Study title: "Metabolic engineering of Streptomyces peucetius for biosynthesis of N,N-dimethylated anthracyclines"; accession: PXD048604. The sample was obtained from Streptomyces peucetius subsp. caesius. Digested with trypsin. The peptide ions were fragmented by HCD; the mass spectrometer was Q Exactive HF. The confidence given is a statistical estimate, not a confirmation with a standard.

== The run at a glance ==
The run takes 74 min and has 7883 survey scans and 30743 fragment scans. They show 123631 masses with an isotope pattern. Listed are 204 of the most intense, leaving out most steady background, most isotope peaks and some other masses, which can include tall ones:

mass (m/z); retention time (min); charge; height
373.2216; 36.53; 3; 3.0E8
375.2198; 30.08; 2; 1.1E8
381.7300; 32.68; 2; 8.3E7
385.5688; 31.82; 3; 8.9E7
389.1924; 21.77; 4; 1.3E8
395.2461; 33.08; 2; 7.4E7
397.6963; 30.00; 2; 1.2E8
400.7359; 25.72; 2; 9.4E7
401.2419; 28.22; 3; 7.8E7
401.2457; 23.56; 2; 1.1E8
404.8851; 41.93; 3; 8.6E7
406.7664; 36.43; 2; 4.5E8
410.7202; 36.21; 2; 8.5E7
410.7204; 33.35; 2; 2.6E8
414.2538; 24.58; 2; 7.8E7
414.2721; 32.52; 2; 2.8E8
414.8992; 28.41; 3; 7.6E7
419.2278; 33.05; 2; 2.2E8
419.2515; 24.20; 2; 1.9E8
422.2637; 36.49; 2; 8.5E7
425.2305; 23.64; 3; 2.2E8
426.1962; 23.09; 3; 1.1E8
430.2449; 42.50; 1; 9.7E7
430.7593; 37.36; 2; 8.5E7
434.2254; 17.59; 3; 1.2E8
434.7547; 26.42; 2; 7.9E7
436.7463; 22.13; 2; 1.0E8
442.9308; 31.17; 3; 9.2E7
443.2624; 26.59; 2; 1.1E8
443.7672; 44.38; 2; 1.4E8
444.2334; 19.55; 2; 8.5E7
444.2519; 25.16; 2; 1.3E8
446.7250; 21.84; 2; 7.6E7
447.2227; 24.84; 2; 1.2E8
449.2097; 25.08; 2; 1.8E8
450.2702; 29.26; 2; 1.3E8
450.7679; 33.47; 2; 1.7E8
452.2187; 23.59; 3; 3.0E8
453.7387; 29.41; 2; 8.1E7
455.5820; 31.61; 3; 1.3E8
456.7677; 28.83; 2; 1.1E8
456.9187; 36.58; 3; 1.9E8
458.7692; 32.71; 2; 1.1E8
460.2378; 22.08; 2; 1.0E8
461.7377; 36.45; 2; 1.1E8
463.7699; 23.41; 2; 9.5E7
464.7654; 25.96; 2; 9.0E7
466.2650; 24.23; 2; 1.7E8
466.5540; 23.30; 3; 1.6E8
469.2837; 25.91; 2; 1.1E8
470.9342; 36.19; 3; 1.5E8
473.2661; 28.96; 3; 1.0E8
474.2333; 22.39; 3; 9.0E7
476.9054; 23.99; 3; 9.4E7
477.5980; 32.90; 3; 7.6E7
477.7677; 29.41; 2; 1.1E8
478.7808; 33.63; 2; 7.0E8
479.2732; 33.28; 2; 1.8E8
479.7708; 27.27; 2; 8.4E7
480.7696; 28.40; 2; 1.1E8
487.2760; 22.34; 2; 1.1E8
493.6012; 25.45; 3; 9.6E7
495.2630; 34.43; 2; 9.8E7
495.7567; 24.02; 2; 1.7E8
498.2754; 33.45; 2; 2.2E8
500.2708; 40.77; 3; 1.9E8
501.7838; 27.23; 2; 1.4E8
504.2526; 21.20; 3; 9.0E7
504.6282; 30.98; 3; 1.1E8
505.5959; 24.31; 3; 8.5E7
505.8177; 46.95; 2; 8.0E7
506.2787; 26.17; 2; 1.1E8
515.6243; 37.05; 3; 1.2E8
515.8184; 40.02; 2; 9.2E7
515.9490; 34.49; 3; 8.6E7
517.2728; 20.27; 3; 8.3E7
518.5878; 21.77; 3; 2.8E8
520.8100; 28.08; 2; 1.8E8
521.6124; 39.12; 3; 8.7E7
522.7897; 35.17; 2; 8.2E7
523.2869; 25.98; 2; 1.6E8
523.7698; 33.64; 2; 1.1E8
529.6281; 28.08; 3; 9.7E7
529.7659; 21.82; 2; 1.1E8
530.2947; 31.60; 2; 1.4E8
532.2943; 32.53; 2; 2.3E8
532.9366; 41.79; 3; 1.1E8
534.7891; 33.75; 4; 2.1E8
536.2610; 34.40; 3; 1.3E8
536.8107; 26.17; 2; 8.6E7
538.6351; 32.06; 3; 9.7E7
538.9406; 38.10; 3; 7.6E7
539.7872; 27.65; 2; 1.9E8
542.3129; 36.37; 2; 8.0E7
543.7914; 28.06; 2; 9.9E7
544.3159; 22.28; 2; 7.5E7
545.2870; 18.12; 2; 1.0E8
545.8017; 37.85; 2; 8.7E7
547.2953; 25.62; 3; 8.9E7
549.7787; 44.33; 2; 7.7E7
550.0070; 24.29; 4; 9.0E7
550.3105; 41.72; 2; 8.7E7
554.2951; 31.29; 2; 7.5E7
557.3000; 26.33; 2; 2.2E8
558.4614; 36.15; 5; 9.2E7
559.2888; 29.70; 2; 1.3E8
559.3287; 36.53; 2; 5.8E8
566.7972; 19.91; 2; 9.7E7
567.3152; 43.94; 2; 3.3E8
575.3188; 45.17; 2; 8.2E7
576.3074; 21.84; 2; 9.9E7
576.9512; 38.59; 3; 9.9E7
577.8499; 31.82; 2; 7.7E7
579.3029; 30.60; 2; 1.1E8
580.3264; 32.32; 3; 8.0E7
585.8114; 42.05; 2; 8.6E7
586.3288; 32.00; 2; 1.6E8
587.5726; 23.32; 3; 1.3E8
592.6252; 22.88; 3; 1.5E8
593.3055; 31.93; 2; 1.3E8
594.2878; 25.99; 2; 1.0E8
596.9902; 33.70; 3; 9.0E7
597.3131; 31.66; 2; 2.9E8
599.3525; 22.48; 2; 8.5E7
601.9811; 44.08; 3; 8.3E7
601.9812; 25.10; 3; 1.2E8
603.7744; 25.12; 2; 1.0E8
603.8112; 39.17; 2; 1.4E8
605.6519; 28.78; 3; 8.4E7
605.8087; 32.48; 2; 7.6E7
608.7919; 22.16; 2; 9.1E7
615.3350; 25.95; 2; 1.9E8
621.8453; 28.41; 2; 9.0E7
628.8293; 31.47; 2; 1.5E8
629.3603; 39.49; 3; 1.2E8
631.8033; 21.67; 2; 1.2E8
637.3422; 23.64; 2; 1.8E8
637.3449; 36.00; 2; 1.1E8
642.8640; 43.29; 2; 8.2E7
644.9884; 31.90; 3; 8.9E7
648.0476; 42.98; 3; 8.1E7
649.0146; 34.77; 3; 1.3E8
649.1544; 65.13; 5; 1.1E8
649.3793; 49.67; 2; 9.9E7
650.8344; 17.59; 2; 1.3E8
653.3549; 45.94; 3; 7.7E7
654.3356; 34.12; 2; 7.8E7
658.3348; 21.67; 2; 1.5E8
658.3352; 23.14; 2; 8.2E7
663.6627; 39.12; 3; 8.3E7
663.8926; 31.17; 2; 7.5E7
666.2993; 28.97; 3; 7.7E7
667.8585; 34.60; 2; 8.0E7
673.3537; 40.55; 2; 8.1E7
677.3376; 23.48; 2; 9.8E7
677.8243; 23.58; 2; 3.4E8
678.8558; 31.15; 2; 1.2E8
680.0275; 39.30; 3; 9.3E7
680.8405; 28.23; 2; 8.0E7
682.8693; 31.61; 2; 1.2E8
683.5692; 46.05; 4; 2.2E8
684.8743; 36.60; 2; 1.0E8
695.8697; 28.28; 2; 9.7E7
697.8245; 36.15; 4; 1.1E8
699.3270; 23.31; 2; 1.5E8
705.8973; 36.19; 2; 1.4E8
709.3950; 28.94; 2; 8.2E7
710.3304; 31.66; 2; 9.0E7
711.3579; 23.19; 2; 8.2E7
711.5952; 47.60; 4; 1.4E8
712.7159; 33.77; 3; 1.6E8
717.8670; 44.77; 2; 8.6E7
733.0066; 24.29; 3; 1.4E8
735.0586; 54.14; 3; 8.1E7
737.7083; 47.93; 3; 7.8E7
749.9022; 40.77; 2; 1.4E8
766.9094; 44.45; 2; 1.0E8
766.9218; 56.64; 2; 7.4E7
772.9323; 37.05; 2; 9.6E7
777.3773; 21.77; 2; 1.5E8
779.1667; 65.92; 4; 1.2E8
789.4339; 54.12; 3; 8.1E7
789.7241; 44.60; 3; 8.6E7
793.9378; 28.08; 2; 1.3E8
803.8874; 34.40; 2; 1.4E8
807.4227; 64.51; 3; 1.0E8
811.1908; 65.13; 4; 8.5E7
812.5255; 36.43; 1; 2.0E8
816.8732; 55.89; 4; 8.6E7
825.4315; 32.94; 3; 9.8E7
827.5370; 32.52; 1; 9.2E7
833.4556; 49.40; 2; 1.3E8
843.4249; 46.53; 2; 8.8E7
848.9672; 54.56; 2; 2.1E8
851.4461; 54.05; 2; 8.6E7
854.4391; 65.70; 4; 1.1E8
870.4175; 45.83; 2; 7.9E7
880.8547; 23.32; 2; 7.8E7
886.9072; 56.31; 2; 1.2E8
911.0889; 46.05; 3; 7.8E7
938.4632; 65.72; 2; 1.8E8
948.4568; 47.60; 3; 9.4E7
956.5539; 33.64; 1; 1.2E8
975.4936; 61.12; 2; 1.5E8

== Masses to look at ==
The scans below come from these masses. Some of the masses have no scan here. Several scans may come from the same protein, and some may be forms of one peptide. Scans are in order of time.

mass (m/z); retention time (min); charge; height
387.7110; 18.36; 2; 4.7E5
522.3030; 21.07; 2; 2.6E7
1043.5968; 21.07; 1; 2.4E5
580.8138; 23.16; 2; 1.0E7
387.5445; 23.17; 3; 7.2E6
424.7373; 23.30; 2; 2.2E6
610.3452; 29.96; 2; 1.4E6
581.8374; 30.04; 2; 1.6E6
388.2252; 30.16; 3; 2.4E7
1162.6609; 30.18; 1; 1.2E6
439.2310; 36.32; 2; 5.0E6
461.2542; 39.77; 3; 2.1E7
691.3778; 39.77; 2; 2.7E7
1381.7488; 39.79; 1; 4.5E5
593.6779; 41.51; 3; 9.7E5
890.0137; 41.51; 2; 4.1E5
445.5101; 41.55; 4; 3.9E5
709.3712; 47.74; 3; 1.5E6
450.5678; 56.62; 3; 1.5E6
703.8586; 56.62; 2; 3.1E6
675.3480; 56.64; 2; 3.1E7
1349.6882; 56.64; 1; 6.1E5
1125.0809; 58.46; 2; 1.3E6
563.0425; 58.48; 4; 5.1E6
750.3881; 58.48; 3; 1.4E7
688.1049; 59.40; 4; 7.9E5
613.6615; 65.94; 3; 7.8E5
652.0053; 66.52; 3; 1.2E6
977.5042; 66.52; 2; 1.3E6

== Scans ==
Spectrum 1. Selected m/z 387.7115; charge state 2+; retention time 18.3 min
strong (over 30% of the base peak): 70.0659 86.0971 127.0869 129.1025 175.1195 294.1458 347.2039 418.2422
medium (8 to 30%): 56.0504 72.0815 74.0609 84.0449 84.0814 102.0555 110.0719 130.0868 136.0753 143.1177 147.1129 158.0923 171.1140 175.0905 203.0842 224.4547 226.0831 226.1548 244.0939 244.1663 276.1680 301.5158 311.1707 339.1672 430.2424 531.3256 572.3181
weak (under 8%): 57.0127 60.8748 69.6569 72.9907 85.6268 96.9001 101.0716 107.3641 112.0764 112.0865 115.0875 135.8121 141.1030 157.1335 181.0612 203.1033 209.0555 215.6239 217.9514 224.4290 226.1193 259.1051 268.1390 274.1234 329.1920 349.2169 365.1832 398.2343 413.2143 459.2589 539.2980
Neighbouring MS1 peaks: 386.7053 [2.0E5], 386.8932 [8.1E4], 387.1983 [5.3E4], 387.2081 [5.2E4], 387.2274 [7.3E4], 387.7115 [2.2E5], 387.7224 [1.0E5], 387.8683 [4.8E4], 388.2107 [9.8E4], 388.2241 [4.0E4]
Fragment ions:
- y1 +R, 175.1195
- y2 +T, 276.1680
- y3 +A, 347.2039
- y4 +A, 418.2422
- y5 +L, 531.3256
- b2 +EN, 244.0939
- y1-NH3, 158.0923
- y3-H2O, 329.1920
- b2-H2O, 226.0831
- b3-H2O, 339.1672
- a1, 102.0555
- imm(T), 74.0609
- imm(E-H2O), 84.0449
- imm(L/I), 86.0971
- imm(R-NH3), 112.0865
Ranking:
* ENLAATR	0.90

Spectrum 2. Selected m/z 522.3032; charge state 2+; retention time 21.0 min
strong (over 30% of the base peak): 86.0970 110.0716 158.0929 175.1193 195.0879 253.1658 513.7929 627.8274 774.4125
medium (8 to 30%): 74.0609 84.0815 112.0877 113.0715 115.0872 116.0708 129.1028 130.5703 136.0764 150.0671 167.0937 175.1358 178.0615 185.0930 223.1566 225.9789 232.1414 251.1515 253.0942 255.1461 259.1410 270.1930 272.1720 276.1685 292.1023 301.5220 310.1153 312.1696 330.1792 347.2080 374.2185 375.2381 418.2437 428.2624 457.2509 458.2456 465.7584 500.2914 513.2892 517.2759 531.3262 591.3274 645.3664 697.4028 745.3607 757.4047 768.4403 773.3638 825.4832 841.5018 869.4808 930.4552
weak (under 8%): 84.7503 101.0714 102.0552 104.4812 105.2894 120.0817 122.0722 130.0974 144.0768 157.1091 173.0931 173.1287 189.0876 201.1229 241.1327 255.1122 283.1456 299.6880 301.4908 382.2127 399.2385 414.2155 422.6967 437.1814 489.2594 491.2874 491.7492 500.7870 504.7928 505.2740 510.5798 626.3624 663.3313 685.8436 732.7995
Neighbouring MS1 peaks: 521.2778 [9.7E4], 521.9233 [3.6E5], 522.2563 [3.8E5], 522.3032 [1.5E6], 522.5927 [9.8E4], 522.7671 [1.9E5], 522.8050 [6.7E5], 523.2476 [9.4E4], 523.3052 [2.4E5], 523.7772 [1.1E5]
Relative to scan 1, the neutral mass is about 269.18 Da heavier. Shared peaks include scan 1's y1, y2, y3, y4 and y5.
Fragment ions:
- y1 +R, 175.1193
- y2 +T, 276.1685
- y3 +A, 347.2080
- y4 +A, 418.2437
- y5 +L, 531.3262
- y6 +N, 645.3664
- y7 +E, 774.4125
- y8 2+ +R, 465.7584
- b2 +LR, 270.1930
- b3 +E, 399.2385
- b5 +NL, 626.3624
- b6 +A, 697.4028
- b7 +A, 768.4403
- b8 +T, 869.4808
- y1-H2O, 157.1091
- y1-NH3, 158.0929
- y2-NH3, 259.1410
- y3-NH3, 330.1792
- y8-NH3 2+, 457.2509
- b2-NH3, 253.1658
- b3-NH3, 382.2127
- precursor-H2O 2+, 513.2892
- precursor-NH3 2+, 513.7929
- internal AT, 173.0931
- imm(T), 74.0609
- imm(L/I), 86.0970
- imm(E), 102.0552
- imm(R-NH3), 112.0877
Ranking:
* LRENLAATR	0.99

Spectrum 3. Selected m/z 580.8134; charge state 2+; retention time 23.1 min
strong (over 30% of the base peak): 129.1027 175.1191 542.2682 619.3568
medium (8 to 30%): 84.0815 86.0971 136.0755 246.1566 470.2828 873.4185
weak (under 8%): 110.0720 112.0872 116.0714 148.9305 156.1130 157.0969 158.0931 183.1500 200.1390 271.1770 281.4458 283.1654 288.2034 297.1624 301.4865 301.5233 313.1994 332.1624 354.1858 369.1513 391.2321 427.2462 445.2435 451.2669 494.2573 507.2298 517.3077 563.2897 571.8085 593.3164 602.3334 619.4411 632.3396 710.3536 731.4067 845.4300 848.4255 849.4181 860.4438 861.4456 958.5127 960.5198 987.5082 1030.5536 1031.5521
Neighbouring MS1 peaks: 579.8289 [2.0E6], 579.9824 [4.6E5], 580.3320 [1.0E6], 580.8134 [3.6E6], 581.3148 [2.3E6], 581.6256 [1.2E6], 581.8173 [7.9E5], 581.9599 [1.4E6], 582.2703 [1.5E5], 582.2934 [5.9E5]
Fragment ions:
- y1 +R, 175.1191
- y2 +I, 288.2034
- y3 +Y, 451.2669
- y5 +PA, 619.3568
- y7 +ND, 848.4255
- b2 +GV, 157.0969
- b3 +R, 313.1994
- b4 +N, 427.2462
- b5 +D, 542.2682
- b7 +PA, 710.3536
- b8 +Y, 873.4185
- y1-NH3, 158.0931
- y2-NH3, 271.1770
- y5-NH3, 602.3334
- y8-NH3, 987.5082
- y8-NH3 2+, 494.2573
- a2, 129.1027
- a8, 845.4300
- precursor-H2O 2+, 571.8085
- internal PAY, 332.1624
- internal PAYI, 445.2435
- imm(L/I), 86.0971
- imm(R-NH3), 112.0872
- imm(Y), 136.0755
Ranking:
* GVRNDPAYIR	0.99
Probable second peptide in the scan: KAVEVDATVAR (2+), giving b2 200.1390, y2 246.1566, y5 517.3077, y6 632.3396, y7 731.4067, y8 860.4438, y10 1030.5536

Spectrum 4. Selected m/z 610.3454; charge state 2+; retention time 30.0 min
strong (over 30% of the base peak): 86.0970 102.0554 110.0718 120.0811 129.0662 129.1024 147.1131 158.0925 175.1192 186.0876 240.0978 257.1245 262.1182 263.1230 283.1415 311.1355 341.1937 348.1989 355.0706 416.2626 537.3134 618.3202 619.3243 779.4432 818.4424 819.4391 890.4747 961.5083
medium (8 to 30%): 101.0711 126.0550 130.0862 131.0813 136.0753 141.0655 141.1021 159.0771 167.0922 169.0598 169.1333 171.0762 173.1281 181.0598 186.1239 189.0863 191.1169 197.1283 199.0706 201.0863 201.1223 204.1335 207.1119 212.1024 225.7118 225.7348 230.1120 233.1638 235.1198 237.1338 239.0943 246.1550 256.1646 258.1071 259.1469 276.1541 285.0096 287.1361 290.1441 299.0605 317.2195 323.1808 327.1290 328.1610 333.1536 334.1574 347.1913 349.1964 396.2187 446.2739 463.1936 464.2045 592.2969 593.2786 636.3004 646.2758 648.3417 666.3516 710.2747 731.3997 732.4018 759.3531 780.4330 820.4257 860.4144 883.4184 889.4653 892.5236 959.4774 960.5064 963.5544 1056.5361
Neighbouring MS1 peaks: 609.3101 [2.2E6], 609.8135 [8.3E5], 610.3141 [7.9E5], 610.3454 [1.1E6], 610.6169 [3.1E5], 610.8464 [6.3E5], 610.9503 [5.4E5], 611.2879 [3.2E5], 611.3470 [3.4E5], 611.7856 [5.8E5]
Fragment ions:
- y1 +K, 147.1131
- y2 +H(+57.02), 341.1937
- y4 +PV, 537.3134
- y5 +E, 666.3516
- y6 +L, 779.4432
- y7 +L, 892.5236
- y8 +A, 963.5544
- b2 +AN, 186.0876
- b3 +A, 257.1245
- b4 +A, 328.1610
- b8, 780.4330
- y1-H2O, 129.1024
- y1-NH3, 130.0862
- y2-H2O, 323.1808
- y5-H2O, 648.3417
- b2-NH3, 169.0598
- b3-NH3, 240.0978
- b4-NH3, 311.1355
- b10-NH3, 1056.5361
- a2, 158.0925
- internal AAL, 256.1646
- imm(L/I), 86.0970
- imm(E), 102.0554
- imm(H), 110.0718
Ranking:
* ANAALLEPVH(+57.02)K	0.75

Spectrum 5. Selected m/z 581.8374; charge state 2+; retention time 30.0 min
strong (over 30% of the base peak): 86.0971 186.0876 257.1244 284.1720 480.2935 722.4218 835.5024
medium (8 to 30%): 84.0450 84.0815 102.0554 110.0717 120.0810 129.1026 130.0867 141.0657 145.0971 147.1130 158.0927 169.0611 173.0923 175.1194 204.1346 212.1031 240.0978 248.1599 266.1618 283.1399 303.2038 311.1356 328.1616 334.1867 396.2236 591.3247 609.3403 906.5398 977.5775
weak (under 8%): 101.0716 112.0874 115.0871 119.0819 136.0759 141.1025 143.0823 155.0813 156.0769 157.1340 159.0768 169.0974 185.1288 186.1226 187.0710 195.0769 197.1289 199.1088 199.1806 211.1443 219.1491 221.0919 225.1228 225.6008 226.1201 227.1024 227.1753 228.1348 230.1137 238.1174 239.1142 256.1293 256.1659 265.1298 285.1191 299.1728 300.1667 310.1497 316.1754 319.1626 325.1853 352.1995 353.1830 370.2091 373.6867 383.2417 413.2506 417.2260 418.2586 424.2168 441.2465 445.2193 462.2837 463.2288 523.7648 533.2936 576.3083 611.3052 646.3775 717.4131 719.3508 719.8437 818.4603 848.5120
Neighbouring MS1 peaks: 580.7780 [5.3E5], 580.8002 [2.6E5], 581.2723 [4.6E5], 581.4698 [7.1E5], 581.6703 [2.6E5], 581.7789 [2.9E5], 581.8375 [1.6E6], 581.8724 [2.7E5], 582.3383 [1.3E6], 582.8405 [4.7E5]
Fragment ions:
- y1 +K, 147.1130
- y2 +H, 284.1720
- y3 +V, 383.2417
- y4 +P, 480.2935
- y5 +E, 609.3403
- y6 +L, 722.4218
- y7 +L, 835.5024
- y7 2+, 418.2586
- y8 +A, 906.5398
- y9 +A, 977.5775
- b2 +AN, 186.0876
- b3 +A, 257.1244
- b4 +A, 328.1616
- b5 +L, 441.2465
- y1-H2O, 129.1026
- y1-NH3, 130.0867
- y2-H2O, 266.1618
- y4-H2O, 462.2837
- y5-H2O, 591.3247
- b2-NH3, 169.0611
- b3-H2O, 239.1142
- b3-NH3, 240.0978
- b4-H2O, 310.1497
- b4-NH3, 311.1356
- b5-NH3, 424.2168
- a2, 158.0927
- a4, 300.1667
- a5, 413.2506
- internal AA-CO, 115.0871
- internal AA, 143.0823
- internal AL-CO, 157.1340
- internal AL, 185.1288
- internal PV, 197.1289
- internal EP-CO, 199.1088
- internal LL-CO, 199.1806
- internal EP, 227.1024
- internal LL, 227.1753
- internal AAL, 256.1659
- internal PVH, 334.1867
- internal NAAL, 370.2091
- internal EPVH, 463.2288
- imm(E-H2O), 84.0450
- imm(K-NH3), 84.0815
- imm(L/I), 86.0971
- imm(E), 102.0554
- imm(H), 110.0717
Ranking:
* ANAALLEPVHK	0.90

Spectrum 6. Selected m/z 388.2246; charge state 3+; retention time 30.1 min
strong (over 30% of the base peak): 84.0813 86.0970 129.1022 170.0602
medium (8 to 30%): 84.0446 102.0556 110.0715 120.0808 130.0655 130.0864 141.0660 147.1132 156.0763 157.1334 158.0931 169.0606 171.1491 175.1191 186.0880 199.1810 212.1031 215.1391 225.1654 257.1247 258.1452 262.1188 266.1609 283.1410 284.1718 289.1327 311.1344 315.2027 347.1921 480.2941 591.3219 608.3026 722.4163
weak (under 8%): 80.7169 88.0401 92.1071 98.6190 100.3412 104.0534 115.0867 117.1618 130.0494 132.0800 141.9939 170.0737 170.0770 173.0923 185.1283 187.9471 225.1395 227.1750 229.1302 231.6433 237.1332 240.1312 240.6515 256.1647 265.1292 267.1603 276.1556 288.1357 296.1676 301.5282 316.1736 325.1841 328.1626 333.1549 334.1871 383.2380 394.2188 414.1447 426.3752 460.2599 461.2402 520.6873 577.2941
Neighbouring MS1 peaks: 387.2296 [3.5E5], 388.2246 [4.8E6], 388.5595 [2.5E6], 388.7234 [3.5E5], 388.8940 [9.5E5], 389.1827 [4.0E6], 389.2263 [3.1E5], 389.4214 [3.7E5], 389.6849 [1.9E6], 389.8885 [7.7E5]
Same neutral mass as scan 5, in a different charge state and at about the same time. Shared peaks include scan 5's b2, b3, b4, y1, y2, y3, y4 and y6.
Fragment ions:
- y1 +K, 147.1132
- y2 +H, 284.1718
- y3 +V, 383.2380
- y4 +P, 480.2941
- y4 2+, 240.6515
- y6 +LE, 722.4163
- b2 +AN, 186.0880
- b3 +A, 257.1247
- b4 +A, 328.1626
- y1-H2O, 129.1022
- y1-NH3, 130.0864
- y2-H2O, 266.1609
- y5-H2O, 591.3219
- y5-H2O 2+, 296.1676
- b2-NH3, 169.0606
- b4-NH3, 311.1344
- a2, 158.0931
- a3, 229.1302
- internal AAL, 256.1647
- internal PVH, 334.1871
- imm(E-H2O), 84.0446
- imm(K-NH3), 84.0813
- imm(L/I), 86.0970
- imm(E), 102.0556
- imm(H), 110.0715
Ranking:
* ANAALLEPVHK	0.99

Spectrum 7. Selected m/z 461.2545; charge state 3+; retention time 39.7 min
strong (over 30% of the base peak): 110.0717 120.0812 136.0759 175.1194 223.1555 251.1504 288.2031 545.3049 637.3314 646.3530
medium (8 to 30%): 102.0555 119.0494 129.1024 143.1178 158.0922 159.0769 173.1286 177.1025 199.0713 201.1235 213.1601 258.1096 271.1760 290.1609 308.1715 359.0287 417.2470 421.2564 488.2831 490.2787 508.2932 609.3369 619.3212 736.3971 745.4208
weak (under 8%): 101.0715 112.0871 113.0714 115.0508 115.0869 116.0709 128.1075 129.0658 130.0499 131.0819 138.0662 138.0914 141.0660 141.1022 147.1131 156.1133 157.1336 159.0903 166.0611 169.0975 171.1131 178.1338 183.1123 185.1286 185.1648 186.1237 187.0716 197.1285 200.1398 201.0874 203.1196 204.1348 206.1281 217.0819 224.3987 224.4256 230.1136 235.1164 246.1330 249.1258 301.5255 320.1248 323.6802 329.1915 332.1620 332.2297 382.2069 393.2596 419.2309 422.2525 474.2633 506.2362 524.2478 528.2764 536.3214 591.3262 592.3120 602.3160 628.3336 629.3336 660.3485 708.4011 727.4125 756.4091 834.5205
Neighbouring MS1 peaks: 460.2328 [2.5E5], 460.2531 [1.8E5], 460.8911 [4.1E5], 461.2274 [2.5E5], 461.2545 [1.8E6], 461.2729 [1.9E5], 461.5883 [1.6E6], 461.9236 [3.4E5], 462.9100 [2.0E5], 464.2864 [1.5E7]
Fragment ions:
- y1 +R, 175.1194
- y2 +L, 288.2031
- y3 +E, 417.2470
- y4 +A, 488.2831
- y5 +G, 545.3049
- y6 +T, 646.3530
- y6 2+, 323.6802
- y7 +V, 745.4208
- b2 +HL, 251.1504
- b3 +G, 308.1715
- b4 +L, 421.2564
- b5 +S, 508.2932
- b6 +E, 637.3314
- b7 +V, 736.3971
- b8 2+ +T, 419.2309
- y1-NH3, 158.0922
- y2-NH3, 271.1760
- y5-NH3, 528.2764
- y7-H2O, 727.4125
- b3-H2O, 290.1609
- b5-H2O, 490.2787
- b6-H2O, 619.3212
- a2, 223.1555
- a4, 393.2596
- a6, 609.3369
- a7, 708.4011
- internal GA-CO, 101.0715
- internal GA, 129.0658
- internal TG-CO, 131.0819
- internal TG-H2O, 141.0660
- internal LG-CO, 143.1178
- internal TG, 159.0769
- internal LG, 171.1131
- internal LS-CO, 173.1286
- internal LS-H2O, 183.1123
- internal SE-H2O, 199.0713
- internal AE, 201.0874
- internal LS, 201.1235
- internal SE, 217.0819
- internal TGA, 230.1136
- internal GAE, 258.1096
- imm(E), 102.0555
- imm(H), 110.0717
- imm(R-NH3), 112.0871
Ranking:
* HLGLSEVTGAELR	0.99

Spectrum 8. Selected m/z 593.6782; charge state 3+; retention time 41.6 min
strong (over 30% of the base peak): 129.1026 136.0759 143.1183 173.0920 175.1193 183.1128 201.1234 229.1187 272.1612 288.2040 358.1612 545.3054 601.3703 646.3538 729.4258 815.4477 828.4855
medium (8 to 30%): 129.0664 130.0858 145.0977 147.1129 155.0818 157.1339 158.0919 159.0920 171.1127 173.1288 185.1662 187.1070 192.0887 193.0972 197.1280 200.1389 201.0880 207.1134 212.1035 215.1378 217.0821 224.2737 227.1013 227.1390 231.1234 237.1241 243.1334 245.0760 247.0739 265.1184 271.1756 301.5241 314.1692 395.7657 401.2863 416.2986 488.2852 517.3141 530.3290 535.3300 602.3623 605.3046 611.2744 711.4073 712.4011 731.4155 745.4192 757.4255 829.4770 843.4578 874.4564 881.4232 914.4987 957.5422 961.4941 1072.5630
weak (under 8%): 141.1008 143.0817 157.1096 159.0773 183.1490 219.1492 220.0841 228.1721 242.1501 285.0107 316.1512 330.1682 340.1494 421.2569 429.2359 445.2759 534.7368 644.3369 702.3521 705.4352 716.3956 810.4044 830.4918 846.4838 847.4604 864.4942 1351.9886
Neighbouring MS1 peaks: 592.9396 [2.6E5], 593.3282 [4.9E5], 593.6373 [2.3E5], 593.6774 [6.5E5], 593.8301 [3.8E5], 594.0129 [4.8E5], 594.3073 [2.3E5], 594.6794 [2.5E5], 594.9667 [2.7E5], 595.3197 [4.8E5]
Relative to scan 7, the neutral mass is about 397.27 Da heavier. Shared peaks include scan 7's y1, y2, y4, y5, y6 and y7. Shifted by that mass: scan 7's b3 to 705.4352 (b7 here).
Fragment ions:
- y1 +R, 175.1193
- y2 +L, 288.2040
- y4 +AE, 488.2852
- y5 +G, 545.3054
- y6 +T, 646.3538
- y7 +V, 745.4192
- y8 +E, 874.4564
- y9 +S, 961.4941
- b2 +GL, 171.1127
- b5 +VKH, 535.3300
- b7 +LG, 705.4352
- y1-H2O, 157.1096
- y1-NH3, 158.0919
- y2-NH3, 271.1756
- a2, 143.1183
- internal AEL, 314.1692
- internal SEV, 316.1512
- internal LSE, 330.1682
- internal HLGL, 421.2569
- internal LSEV, 429.2359
Ranking:
* GLVKHLGLSEVTGAELR	0.99

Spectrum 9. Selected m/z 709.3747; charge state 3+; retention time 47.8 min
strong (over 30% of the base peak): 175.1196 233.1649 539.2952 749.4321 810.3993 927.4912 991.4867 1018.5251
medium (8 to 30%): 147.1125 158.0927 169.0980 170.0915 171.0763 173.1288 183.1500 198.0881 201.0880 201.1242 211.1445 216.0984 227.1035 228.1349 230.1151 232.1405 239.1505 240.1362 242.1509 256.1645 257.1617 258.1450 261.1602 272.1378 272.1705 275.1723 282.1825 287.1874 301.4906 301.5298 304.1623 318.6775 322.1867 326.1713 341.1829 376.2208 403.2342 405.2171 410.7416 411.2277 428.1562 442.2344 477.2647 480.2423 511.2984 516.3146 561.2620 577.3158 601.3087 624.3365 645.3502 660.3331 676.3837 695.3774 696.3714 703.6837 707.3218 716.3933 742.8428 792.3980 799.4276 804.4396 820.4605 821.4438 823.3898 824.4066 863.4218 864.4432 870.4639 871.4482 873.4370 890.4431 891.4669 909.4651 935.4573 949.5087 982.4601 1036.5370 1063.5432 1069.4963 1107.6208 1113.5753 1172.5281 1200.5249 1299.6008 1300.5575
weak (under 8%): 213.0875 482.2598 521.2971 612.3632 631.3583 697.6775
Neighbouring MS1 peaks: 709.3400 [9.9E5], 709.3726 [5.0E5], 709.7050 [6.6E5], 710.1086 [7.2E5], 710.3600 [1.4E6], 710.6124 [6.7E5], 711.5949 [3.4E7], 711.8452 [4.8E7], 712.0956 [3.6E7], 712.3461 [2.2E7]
Fragment ions:
- y1 +R, 175.1196
- y2 +E, 304.1623
- y3 +V, 403.2342
- y4 +L, 516.3146
- y5 +E, 645.3502
- y6 +A, 716.3933
- y7 +M(+15.99), 863.4218
- y9 +GA, 991.4867
- b2 +RD, 272.1378
- b5 +PAV, 539.2952
- b6 2+ +P, 318.6775
- b7 +L, 749.4321
- b8 +A, 820.4605
- b8 2+, 410.7416
- b9 +E, 949.5087
- b10 +S, 1036.5370
- y1-NH3, 158.0927
- y7-CH4SO, 799.4276
- y9-CH4SO, 927.4912
- y17-H2O 2+, 870.4639
- b10-H2O, 1018.5251
- a5, 511.2984
- precursor-NH3 3+, 703.6837
- internal VGA, 228.1349
- internal PLA, 282.1825
- internal PLAE, 411.2277
Ranking:
* RDPAVPLAESVGAM(+15.99)AELVER	0.90

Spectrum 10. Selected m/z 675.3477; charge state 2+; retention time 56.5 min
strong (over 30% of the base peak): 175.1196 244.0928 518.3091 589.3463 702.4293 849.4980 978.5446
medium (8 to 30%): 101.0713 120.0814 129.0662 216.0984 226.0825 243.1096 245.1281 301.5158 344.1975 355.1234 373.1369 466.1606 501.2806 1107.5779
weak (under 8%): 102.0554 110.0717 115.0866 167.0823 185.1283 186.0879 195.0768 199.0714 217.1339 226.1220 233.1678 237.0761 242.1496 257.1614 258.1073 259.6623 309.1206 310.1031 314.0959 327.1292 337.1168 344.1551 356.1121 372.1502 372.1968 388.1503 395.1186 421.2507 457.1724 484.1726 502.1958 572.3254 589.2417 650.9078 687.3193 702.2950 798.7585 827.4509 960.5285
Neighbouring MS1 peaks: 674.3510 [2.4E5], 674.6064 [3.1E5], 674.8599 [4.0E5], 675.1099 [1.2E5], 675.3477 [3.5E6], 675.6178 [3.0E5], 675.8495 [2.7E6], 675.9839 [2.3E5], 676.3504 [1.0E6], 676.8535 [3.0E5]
Fragment ions:
- y1 +R, 175.1196
- y3 +FV, 421.2507
- y4 +P, 518.3091
- y5 +A, 589.3463
- y6 +L, 702.4293
- y7 +F, 849.4980
- y8 +E, 978.5446
- y9 +E, 1107.5779
- b2 +GA, 129.0662
- b3 +N, 243.1096
- b4 +E, 372.1502
- y2-NH3, 257.1614
- y4-NH3, 501.2806
- y5-NH3, 572.3254
- y8-H2O, 960.5285
- b3-NH3, 226.0825
- b4-NH3, 355.1234
- b5-NH3, 484.1726
- a2, 101.0713
- a4, 344.1551
- internal LA, 185.1283
- internal AN, 186.0879
- internal NE-CO, 216.0984
- internal PF-CO, 217.1339
- internal NE, 244.0928
- internal PF, 245.1281
- internal PFV, 344.1975
- internal NEE, 373.1369
- imm(E), 102.0554
- imm(F), 120.0814
Ranking:
* GANEEFLAPFVR	0.99

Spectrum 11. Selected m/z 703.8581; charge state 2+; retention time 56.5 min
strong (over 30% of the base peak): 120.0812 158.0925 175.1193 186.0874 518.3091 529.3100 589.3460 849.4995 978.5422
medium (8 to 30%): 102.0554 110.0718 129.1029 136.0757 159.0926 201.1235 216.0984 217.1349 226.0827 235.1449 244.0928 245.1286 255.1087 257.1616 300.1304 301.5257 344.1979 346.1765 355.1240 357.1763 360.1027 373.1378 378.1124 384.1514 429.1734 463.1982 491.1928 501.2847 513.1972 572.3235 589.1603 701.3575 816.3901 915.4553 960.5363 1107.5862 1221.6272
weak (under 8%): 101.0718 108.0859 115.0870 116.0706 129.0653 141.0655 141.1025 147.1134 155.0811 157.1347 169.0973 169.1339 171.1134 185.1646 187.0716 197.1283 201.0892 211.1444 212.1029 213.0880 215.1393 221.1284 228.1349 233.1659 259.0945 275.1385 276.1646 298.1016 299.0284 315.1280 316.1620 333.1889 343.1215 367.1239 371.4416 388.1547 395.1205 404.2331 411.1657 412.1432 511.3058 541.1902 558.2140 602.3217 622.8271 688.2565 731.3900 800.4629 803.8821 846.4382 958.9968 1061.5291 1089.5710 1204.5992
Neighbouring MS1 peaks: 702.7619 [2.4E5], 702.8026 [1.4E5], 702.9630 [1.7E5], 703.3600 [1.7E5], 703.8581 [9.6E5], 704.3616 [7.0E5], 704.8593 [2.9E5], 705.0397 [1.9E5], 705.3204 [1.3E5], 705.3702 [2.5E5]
Relative to scan 10, this peptide measures about 57.02 Da heavier. Recurring here: scan 10's y1, y4, y5, y7, y8 and y9. Shifted by that mass: that scan's b2 to 186.0874, b3 to 300.1304, b4 to 429.1734.
Fragment ions:
- y1 +R, 175.1193
- y4 +PFV, 518.3091
- y5 +A, 589.3460
- y7 +FL, 849.4995
- y8 +E, 978.5422
- y9 +E, 1107.5862
- y10 +N, 1221.6272
- b2 +(+57.02)-GA, 186.0874
- b3 +N, 300.1304
- b4 +E, 429.1734
- b5 +E, 558.2140
- y2-NH3, 257.1616
- y3-NH3, 404.2331
- y4-NH3, 501.2847
- y5-NH3, 572.3235
- y8-H2O, 960.5363
- y9-H2O, 1089.5710
- y10-NH3, 1204.5992
- b4-H2O, 411.1657
- b4-NH3, 412.1432
- b5-NH3, 541.1902
- b6-NH3, 688.2565
- a2, 158.0925
- internal AP-CO, 141.1025
- internal AP, 169.0973
- internal NE-CO, 216.0984
- internal PF-CO, 217.1349
- internal NE-H2O, 226.0827
- internal NE, 244.0928
- internal PF, 245.1286
- internal EE, 259.0945
- internal ANE, 315.1280
- internal PFV, 344.1979
- internal NEE-H2O, 355.1240
- internal NEE, 373.1378
- imm(E), 102.0554
- imm(F), 120.0812
Ranking:
* (+57.02)-GANEEFLAPFVR	0.65

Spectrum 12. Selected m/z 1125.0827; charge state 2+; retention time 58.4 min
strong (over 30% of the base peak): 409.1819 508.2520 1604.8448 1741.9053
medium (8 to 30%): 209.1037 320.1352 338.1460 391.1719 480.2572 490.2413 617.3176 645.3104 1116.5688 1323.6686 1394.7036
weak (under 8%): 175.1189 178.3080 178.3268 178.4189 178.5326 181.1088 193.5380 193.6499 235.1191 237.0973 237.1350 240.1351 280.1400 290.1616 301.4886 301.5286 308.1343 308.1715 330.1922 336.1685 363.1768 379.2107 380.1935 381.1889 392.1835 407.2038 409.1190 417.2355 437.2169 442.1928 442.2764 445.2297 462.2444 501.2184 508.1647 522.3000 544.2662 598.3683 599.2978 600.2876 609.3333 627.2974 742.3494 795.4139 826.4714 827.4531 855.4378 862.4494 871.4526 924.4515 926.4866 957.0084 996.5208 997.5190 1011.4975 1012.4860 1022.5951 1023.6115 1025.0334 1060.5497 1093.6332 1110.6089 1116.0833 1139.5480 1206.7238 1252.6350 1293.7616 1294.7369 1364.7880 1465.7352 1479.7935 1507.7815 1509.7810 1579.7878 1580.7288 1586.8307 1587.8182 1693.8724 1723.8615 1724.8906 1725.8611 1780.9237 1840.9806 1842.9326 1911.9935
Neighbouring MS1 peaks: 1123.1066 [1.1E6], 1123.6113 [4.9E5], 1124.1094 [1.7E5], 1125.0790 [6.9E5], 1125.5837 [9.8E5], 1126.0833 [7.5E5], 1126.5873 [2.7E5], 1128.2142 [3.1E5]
Fragment ions:
- y1 +R, 175.1189
- y4 +LFS, 522.3000
- y5 +S, 609.3333
- y6 +W, 795.4139
- y7 +E, 924.4515
- y8 +S, 1011.4975
- y9 +Q, 1139.5480
- y10 +L, 1252.6350
- y11 +A, 1323.6686
- y12 +A, 1394.7036
- y13 +I, 1507.7815
- y14 +P, 1604.8448
- y15 +H, 1741.9053
- y15 2+, 871.4526
- y16 +V, 1840.9806
- y17 +A, 1911.9935
- y18 2+ +H, 1025.0334
- y19 2+ +A, 1060.5497
- b3 +EAH, 338.1460
- b4 +A, 409.1819
- b5 +V, 508.2520
- b6 +H, 645.3104
- b7 +P, 742.3494
- b8 +I, 855.4378
- b9 +A, 926.4866
- b10 +A, 997.5190
- b11 +L, 1110.6089
- y14-H2O, 1586.8307
- y14-NH3, 1587.8182
- y15-H2O, 1723.8615
- y15-NH3, 1724.8906
- y15-H2O 2+, 862.4494
- b3-H2O, 320.1352
- b4-H2O, 391.1719
- b5-H2O, 490.2413
- b6-H2O, 627.2974
- a4, 381.1889
- a5, 480.2572
- a6, 617.3176
- a8, 827.4531
- precursor-H2O 2+, 1116.0833
- precursor-NH3 2+, 1116.5688
- internal AH-CO, 181.1088
- internal AH, 209.1037
- internal HP, 235.1191
- internal VH, 237.1350
- internal AHA, 280.1400
- internal HAV, 308.1715
- internal AHAV, 379.2107
- internal HAVH, 445.2297
Ranking:
* EAHAVHPIAALQSEWSLFSR	0.99

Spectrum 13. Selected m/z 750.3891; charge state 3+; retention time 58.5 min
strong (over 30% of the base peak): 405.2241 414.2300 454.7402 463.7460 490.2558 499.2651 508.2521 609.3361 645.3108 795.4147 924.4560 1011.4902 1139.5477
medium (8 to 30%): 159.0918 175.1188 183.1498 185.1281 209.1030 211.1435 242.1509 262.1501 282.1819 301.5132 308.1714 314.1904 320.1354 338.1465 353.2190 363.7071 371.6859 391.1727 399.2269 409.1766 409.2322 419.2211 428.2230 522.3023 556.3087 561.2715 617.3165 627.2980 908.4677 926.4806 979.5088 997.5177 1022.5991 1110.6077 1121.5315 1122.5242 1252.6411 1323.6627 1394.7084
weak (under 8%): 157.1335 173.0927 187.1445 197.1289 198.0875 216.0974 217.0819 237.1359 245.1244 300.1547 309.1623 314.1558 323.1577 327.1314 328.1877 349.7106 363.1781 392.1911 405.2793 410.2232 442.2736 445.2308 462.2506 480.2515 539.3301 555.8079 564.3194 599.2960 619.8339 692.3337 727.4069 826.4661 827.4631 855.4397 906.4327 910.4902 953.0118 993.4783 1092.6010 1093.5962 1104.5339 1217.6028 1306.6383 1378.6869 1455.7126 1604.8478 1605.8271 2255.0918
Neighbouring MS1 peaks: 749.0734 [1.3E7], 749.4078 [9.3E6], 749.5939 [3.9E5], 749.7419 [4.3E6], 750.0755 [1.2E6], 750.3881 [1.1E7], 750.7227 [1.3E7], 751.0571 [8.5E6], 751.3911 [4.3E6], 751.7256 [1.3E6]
Same neutral mass as scan 12, in a different charge state and at about the same time. The peaks in common include that scan's y6, y7, y8, y9, y10, y11, y12 and y14.
Fragment ions:
- y1 +R, 175.1188
- y2 +S, 262.1501
- y4 +LF, 522.3023
- y5 +S, 609.3361
- y6 +W, 795.4147
- y7 +E, 924.4560
- y8 +S, 1011.4902
- y9 +Q, 1139.5477
- y10 +L, 1252.6411
- y11 +A, 1323.6627
- y12 +A, 1394.7084
- y14 +PI, 1604.8478
- b3 +EAH, 338.1465
- b4 +A, 409.1766
- b5 +V, 508.2521
- b6 +H, 645.3108
- b6 2+, 323.1577
- b7 2+ +P, 371.6859
- b8 +I, 855.4397
- b8 2+, 428.2230
- b9 +A, 926.4806
- b9 2+, 463.7460
- b10 +A, 997.5177
- b10 2+, 499.2651
- b11 +L, 1110.6077
- b11 2+, 555.8079
- b12 2+ +Q, 619.8339
- y2-NH3, 245.1244
- y3-NH3, 392.1911
- y8-H2O, 993.4783
- y9-H2O, 1121.5315
- y9-NH3, 1122.5242
- y9-H2O 2+, 561.2715
- y11-NH3, 1306.6383
- b3-H2O, 320.1354
- b4-H2O, 391.1727
- b6-H2O, 627.2980
- b6-H2O 2+, 314.1558
- b8-H2O 2+, 419.2211
- b9-H2O, 908.4677
- b9-H2O 2+, 454.7402
- b10-H2O, 979.5088
- b10-H2O 2+, 490.2558
- b11-H2O, 1092.6010
- a2, 173.0927
- a6, 617.3165
- internal IA-CO, 157.1335
- internal PI-CO, 183.1498
- internal IA, 185.1281
- internal QS-H2O, 198.0875
- internal AH, 209.1030
- internal PI, 211.1435
- internal QS, 216.0974
- internal SE, 217.0819
- internal VH, 237.1359
- internal LQ, 242.1509
- internal PIA, 282.1819
- internal HAV, 308.1714
- internal PIAA, 353.2190
- internal AVHP, 405.2241
- internal HAVH, 445.2308
- imm(W), 159.0918
- b11 2+ M+1, 556.3087
Ranking:
* EAHAVHPIAALQSEWSLFSR	0.99

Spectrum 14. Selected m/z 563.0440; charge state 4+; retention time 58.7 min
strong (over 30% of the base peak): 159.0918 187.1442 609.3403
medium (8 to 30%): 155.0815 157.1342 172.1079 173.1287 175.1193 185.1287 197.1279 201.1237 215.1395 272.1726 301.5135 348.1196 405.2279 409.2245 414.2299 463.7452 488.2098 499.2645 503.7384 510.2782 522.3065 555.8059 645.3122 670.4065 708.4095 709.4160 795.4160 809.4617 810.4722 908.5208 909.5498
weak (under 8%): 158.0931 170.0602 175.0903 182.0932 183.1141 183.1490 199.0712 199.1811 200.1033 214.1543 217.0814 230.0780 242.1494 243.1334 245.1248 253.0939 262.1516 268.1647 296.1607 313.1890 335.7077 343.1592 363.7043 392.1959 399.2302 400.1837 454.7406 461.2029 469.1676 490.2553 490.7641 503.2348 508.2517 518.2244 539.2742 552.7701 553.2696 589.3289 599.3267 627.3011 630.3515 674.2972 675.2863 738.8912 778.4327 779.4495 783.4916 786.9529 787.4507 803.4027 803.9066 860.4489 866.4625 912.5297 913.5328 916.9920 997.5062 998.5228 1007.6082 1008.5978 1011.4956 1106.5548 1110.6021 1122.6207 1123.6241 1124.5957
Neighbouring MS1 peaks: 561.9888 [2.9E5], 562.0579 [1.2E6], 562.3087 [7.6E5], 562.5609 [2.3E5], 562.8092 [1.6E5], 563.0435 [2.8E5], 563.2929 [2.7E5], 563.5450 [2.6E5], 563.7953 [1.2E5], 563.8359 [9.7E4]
The same neutral mass as scan 13, at another charge and at about the same time. Recurring here: scan 13's b11, b11 2+, y1, y2, y4, y5, y6 and y8.
Fragment ions:
- y1 +R, 175.1193
- y2 +S, 262.1516
- y3 +F, 409.2245
- y4 +L, 522.3065
- y5 +S, 609.3403
- y6 +W, 795.4160
- y8 +SE, 1011.4956
- b5, 508.2517
- b6 +H, 645.3122
- b9 2+ +PIA, 463.7452
- b10 +A, 997.5062
- b10 2+, 499.2645
- b11 +L, 1110.6021
- b11 2+, 555.8059
- y1-NH3, 158.0931
- y2-NH3, 245.1248
- y3-NH3, 392.1959
- y5-H2O 2+, 296.1607
- b6-H2O, 627.3011
- b9-H2O 2+, 454.7406
- b10-H2O 2+, 490.2553
- internal ALQ, 313.1890
- internal AVHP, 405.2279
- imm(W), 159.0918
Ranking:
* EAHAVHPIAALQSEWSLFSR	0.99
Probable second peptide in the scan: TLQALLESEHDVVTVVTHPR (4+), giving b2 215.1395, y2 272.1726, y4 510.2782, y7 809.4617, y9 1007.6082, y10 1122.6207

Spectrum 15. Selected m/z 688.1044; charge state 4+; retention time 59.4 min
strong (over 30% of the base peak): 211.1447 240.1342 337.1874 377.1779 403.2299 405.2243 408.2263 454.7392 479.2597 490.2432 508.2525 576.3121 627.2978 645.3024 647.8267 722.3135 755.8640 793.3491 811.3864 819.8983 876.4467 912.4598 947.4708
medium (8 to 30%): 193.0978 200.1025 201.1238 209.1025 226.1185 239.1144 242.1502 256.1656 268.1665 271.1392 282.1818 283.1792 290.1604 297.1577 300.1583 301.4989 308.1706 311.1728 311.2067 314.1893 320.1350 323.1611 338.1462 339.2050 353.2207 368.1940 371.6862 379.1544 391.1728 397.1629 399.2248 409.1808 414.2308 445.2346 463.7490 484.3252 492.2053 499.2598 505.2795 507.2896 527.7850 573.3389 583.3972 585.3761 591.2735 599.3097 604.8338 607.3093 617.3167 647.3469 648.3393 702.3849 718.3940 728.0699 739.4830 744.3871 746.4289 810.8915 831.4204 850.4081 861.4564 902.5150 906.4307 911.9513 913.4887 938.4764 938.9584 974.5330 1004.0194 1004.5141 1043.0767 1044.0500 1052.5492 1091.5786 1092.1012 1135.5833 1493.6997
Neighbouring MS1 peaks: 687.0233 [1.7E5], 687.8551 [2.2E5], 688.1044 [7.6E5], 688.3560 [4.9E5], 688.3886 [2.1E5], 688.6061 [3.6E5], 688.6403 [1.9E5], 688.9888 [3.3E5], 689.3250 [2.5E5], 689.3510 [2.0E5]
Fragment ions:
- y3 +VER, 403.2299
- y7 2+, 454.7392
- y10 2+ +WSL, 647.8267
- y12 2+ +SE, 755.8640
- y13 2+ +Q, 819.8983
- y14 2+ +L, 876.4467
- y15 2+ +A, 911.9513
- y16 2+ +A, 947.4708
- y17 2+ +I, 1004.0194
- y18 2+ +P, 1052.5492
- b3 +EAH, 338.1462
- b4 +A, 409.1808
- b5 +V, 508.2525
- b6 +H, 645.3024
- b6 2+, 323.1611
- b7 2+ +P, 371.6862
- b9 2+ +IA, 463.7490
- b10 2+ +A, 499.2598
- b20 3+, 744.3871
- y8-NH3, 1004.5141
- y12-NH3, 1493.6997
- y13-H2O 2+, 810.8915
- y13-NH3 2+, 811.3864
- y16-H2O 2+, 938.4764
- y16-NH3 2+, 938.9584
- y18-NH3 2+, 1044.0500
- b3-H2O, 320.1350
- b4-H2O, 391.1728
- b5-H2O, 490.2432
- b6-H2O, 627.2978
- b17-NH3 2+, 912.4598
- a6, 617.3167
- internal IAA, 256.1656
- internal PIA, 282.1818
- internal HAV, 308.1706
- internal PIAA, 353.2207
- internal AVHP, 405.2243
- internal HAVH, 445.2346
Ranking:
* EAHAVHPIAALQSEWSLFSRDVER selected as M+1	0.99

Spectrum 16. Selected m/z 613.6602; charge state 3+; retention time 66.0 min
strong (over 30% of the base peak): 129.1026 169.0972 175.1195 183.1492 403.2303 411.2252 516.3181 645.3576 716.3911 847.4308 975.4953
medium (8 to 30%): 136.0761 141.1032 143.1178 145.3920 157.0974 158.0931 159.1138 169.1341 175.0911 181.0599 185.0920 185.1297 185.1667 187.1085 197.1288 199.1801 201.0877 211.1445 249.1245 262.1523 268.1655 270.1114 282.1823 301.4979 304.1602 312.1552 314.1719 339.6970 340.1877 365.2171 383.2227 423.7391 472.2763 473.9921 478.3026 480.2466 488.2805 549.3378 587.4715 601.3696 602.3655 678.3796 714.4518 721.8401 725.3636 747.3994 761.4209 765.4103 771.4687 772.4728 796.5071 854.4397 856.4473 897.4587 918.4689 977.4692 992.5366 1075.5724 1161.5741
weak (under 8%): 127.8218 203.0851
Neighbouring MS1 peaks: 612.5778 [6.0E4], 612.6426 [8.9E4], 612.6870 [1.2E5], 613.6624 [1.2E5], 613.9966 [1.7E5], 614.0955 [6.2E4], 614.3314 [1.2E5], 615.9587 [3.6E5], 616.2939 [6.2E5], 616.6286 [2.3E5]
Relative to scan 9, this peptide measures about 287.14 Da lighter. Shared peaks include scan 9's y1, y2, y3, y4, y5 and y6.
Fragment ions:
- y1 +R, 175.1195
- y2 +E, 304.1602
- y3 +V, 403.2303
- y4 +L, 516.3181
- y5 +E, 645.3576
- y6 +A, 716.3911
- y7 +M, 847.4308
- y8 +A, 918.4689
- y9 +G, 975.4953
- y11 +SV, 1161.5741
- b2 +PA, 169.0972
- b3 +V, 268.1655
- b4 +P, 365.2171
- b5 +L, 478.3026
- b6 +A, 549.3378
- b7 +E, 678.3796
- b8 +S, 765.4103
- b11 +VGA, 992.5366
- y1-NH3, 158.0931
- y5-H2O 2+, 314.1719
- b8-H2O, 747.3994
- a2, 141.1032
- internal VG-CO, 129.1026
- internal VG, 157.0974
- internal SV-CO, 159.1138
- internal VP-CO, 169.1341
- internal AM-CO, 175.0911
- internal PL-CO, 183.1492
- internal LA, 185.1297
- internal SV, 187.1085
- internal VP, 197.1288
- internal AE, 201.0877
- internal AM, 203.0851
- internal PL, 211.1445
- internal PLA, 282.1823
- internal PLAE, 411.2252
Ranking:
* PAVPLAESVGAMAELVER	0.99

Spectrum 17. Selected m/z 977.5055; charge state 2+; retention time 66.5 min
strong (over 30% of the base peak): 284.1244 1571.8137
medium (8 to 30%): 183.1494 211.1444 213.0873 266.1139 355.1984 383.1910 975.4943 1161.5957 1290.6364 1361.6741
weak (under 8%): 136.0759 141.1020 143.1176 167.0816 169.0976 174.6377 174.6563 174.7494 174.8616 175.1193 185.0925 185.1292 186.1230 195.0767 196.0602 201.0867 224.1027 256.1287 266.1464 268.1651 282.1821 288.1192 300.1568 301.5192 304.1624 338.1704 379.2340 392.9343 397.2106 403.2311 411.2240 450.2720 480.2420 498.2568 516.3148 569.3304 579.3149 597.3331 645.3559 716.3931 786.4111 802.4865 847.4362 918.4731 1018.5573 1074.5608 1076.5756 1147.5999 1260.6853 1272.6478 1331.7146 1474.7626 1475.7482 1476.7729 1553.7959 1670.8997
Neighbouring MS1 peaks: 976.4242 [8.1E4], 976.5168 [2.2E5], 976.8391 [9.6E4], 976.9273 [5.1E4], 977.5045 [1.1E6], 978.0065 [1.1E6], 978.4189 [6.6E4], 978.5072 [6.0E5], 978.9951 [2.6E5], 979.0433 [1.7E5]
Compared with scan 16, the neutral mass is about 115.04 Da heavier. Shared peaks include that scan's y3, y4, y5, y6, y7, y8, y9 and y11.
Fragment ions:
- y1 +R, 175.1193
- y2 +E, 304.1624
- y3 +V, 403.2311
- y4 +L, 516.3148
- y5 +E, 645.3559
- y6 +A, 716.3931
- y7 +M, 847.4362
- y8 +A, 918.4731
- y9 +G, 975.4943
- y10 +V, 1074.5608
- y11 +S, 1161.5957
- y12 +E, 1290.6364
- y13 +A, 1361.6741
- y14 +L, 1474.7626
- y15 +P, 1571.8137
- y15 2+, 786.4111
- b2 +DP, 213.0873
- b3 +A, 284.1244
- b4 +V, 383.1910
- b5 +P, 480.2420
- y15-H2O, 1553.7959
- b2-H2O, 195.0767
- b3-H2O, 266.1139
- a2, 185.0925
- a3, 256.1287
- a4, 355.1984
- internal PA-CO, 141.1020
- internal PA, 169.0976
- internal PL-CO, 183.1494
- internal LA, 185.1292
- internal AE, 201.0867
- internal PL, 211.1444
- internal PAV, 268.1651
- internal PLA, 282.1821
- internal AES, 288.1192
- internal PLAE, 411.2240
- internal PLAES, 498.2568
Ranking:
* DPAVPLAESVGAMAELVER	0.99

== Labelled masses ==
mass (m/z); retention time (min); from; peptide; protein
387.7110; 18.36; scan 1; ENLAATR; Aldo/keto reductase (A0ABY6I4U2)
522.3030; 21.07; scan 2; LRENLAATR; Aldo/keto reductase (A0ABY6I4U2)
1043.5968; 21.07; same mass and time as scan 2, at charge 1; LRENLAATR; Aldo/keto reductase (A0ABY6I4U2)
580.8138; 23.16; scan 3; GVRNDPAYIR; Aldo/keto reductase (A0ABY6I4U2)
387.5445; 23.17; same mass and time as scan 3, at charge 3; GVRNDPAYIR; Aldo/keto reductase (A0ABY6I4U2)
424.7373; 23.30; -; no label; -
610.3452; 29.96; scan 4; ANAALLEPVH(+57.02)K (uncertain); Aldo/keto reductase (A0ABY6I4U2), if the peptide is right
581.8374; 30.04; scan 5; ANAALLEPVHK; Aldo/keto reductase (A0ABY6I4U2)
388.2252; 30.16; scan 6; ANAALLEPVHK; Aldo/keto reductase (A0ABY6I4U2)
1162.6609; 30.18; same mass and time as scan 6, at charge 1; ANAALLEPVHK; Aldo/keto reductase (A0ABY6I4U2)
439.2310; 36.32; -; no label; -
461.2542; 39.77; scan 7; HLGLSEVTGAELR; Aldo/keto reductase (A0ABY6I4U2)
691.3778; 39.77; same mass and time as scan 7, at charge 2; HLGLSEVTGAELR; Aldo/keto reductase (A0ABY6I4U2)
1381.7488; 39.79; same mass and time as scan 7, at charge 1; HLGLSEVTGAELR; Aldo/keto reductase (A0ABY6I4U2)
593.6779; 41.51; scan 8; GLVKHLGLSEVTGAELR; Aldo/keto reductase (A0ABY6I4U2)
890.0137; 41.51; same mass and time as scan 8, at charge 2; GLVKHLGLSEVTGAELR; Aldo/keto reductase (A0ABY6I4U2)
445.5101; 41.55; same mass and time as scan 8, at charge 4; GLVKHLGLSEVTGAELR; Aldo/keto reductase (A0ABY6I4U2)
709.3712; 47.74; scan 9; RDPAVPLAESVGAM(+15.99)AELVER; Aldo/keto reductase (A0ABY6I4U2)
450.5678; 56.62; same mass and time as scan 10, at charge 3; GANEEFLAPFVR; Aldo/keto reductase (A0ABY6I4U2)
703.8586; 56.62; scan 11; (+57.02)-GANEEFLAPFVR (uncertain); Aldo/keto reductase (A0ABY6I4U2), if the peptide is right
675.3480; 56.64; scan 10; GANEEFLAPFVR; Aldo/keto reductase (A0ABY6I4U2)
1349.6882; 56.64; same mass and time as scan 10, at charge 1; GANEEFLAPFVR; Aldo/keto reductase (A0ABY6I4U2)
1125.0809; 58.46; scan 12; EAHAVHPIAALQSEWSLFSR; Aldo/keto reductase (A0ABY6I4U2)
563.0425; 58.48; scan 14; EAHAVHPIAALQSEWSLFSR; Aldo/keto reductase (A0ABY6I4U2)
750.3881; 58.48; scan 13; EAHAVHPIAALQSEWSLFSR; Aldo/keto reductase (A0ABY6I4U2)
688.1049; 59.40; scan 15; EAHAVHPIAALQSEWSLFSRDVER selected as M+1; Aldo/keto reductase (A0ABY6I4U2)
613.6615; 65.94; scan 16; PAVPLAESVGAMAELVER; Aldo/keto reductase (A0ABY6I4U2)
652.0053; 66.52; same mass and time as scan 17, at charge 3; DPAVPLAESVGAMAELVER; Aldo/keto reductase (A0ABY6I4U2)
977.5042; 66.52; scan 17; DPAVPLAESVGAMAELVER; Aldo/keto reductase (A0ABY6I4U2)

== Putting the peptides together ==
- Scans 1, 2, 3, 5, 6, 7, 8, 9, 10, 12, 13, 14, 15, 16 and 17: 12 peptides of Aldo/keto reductase (OGH68_10775, A0ABY6I4U2). These scans cover residues 64-75, 99-108, 131-191, 245-255 and 295-303 of its 337 residues. Scans 4 and 11 may belong here too.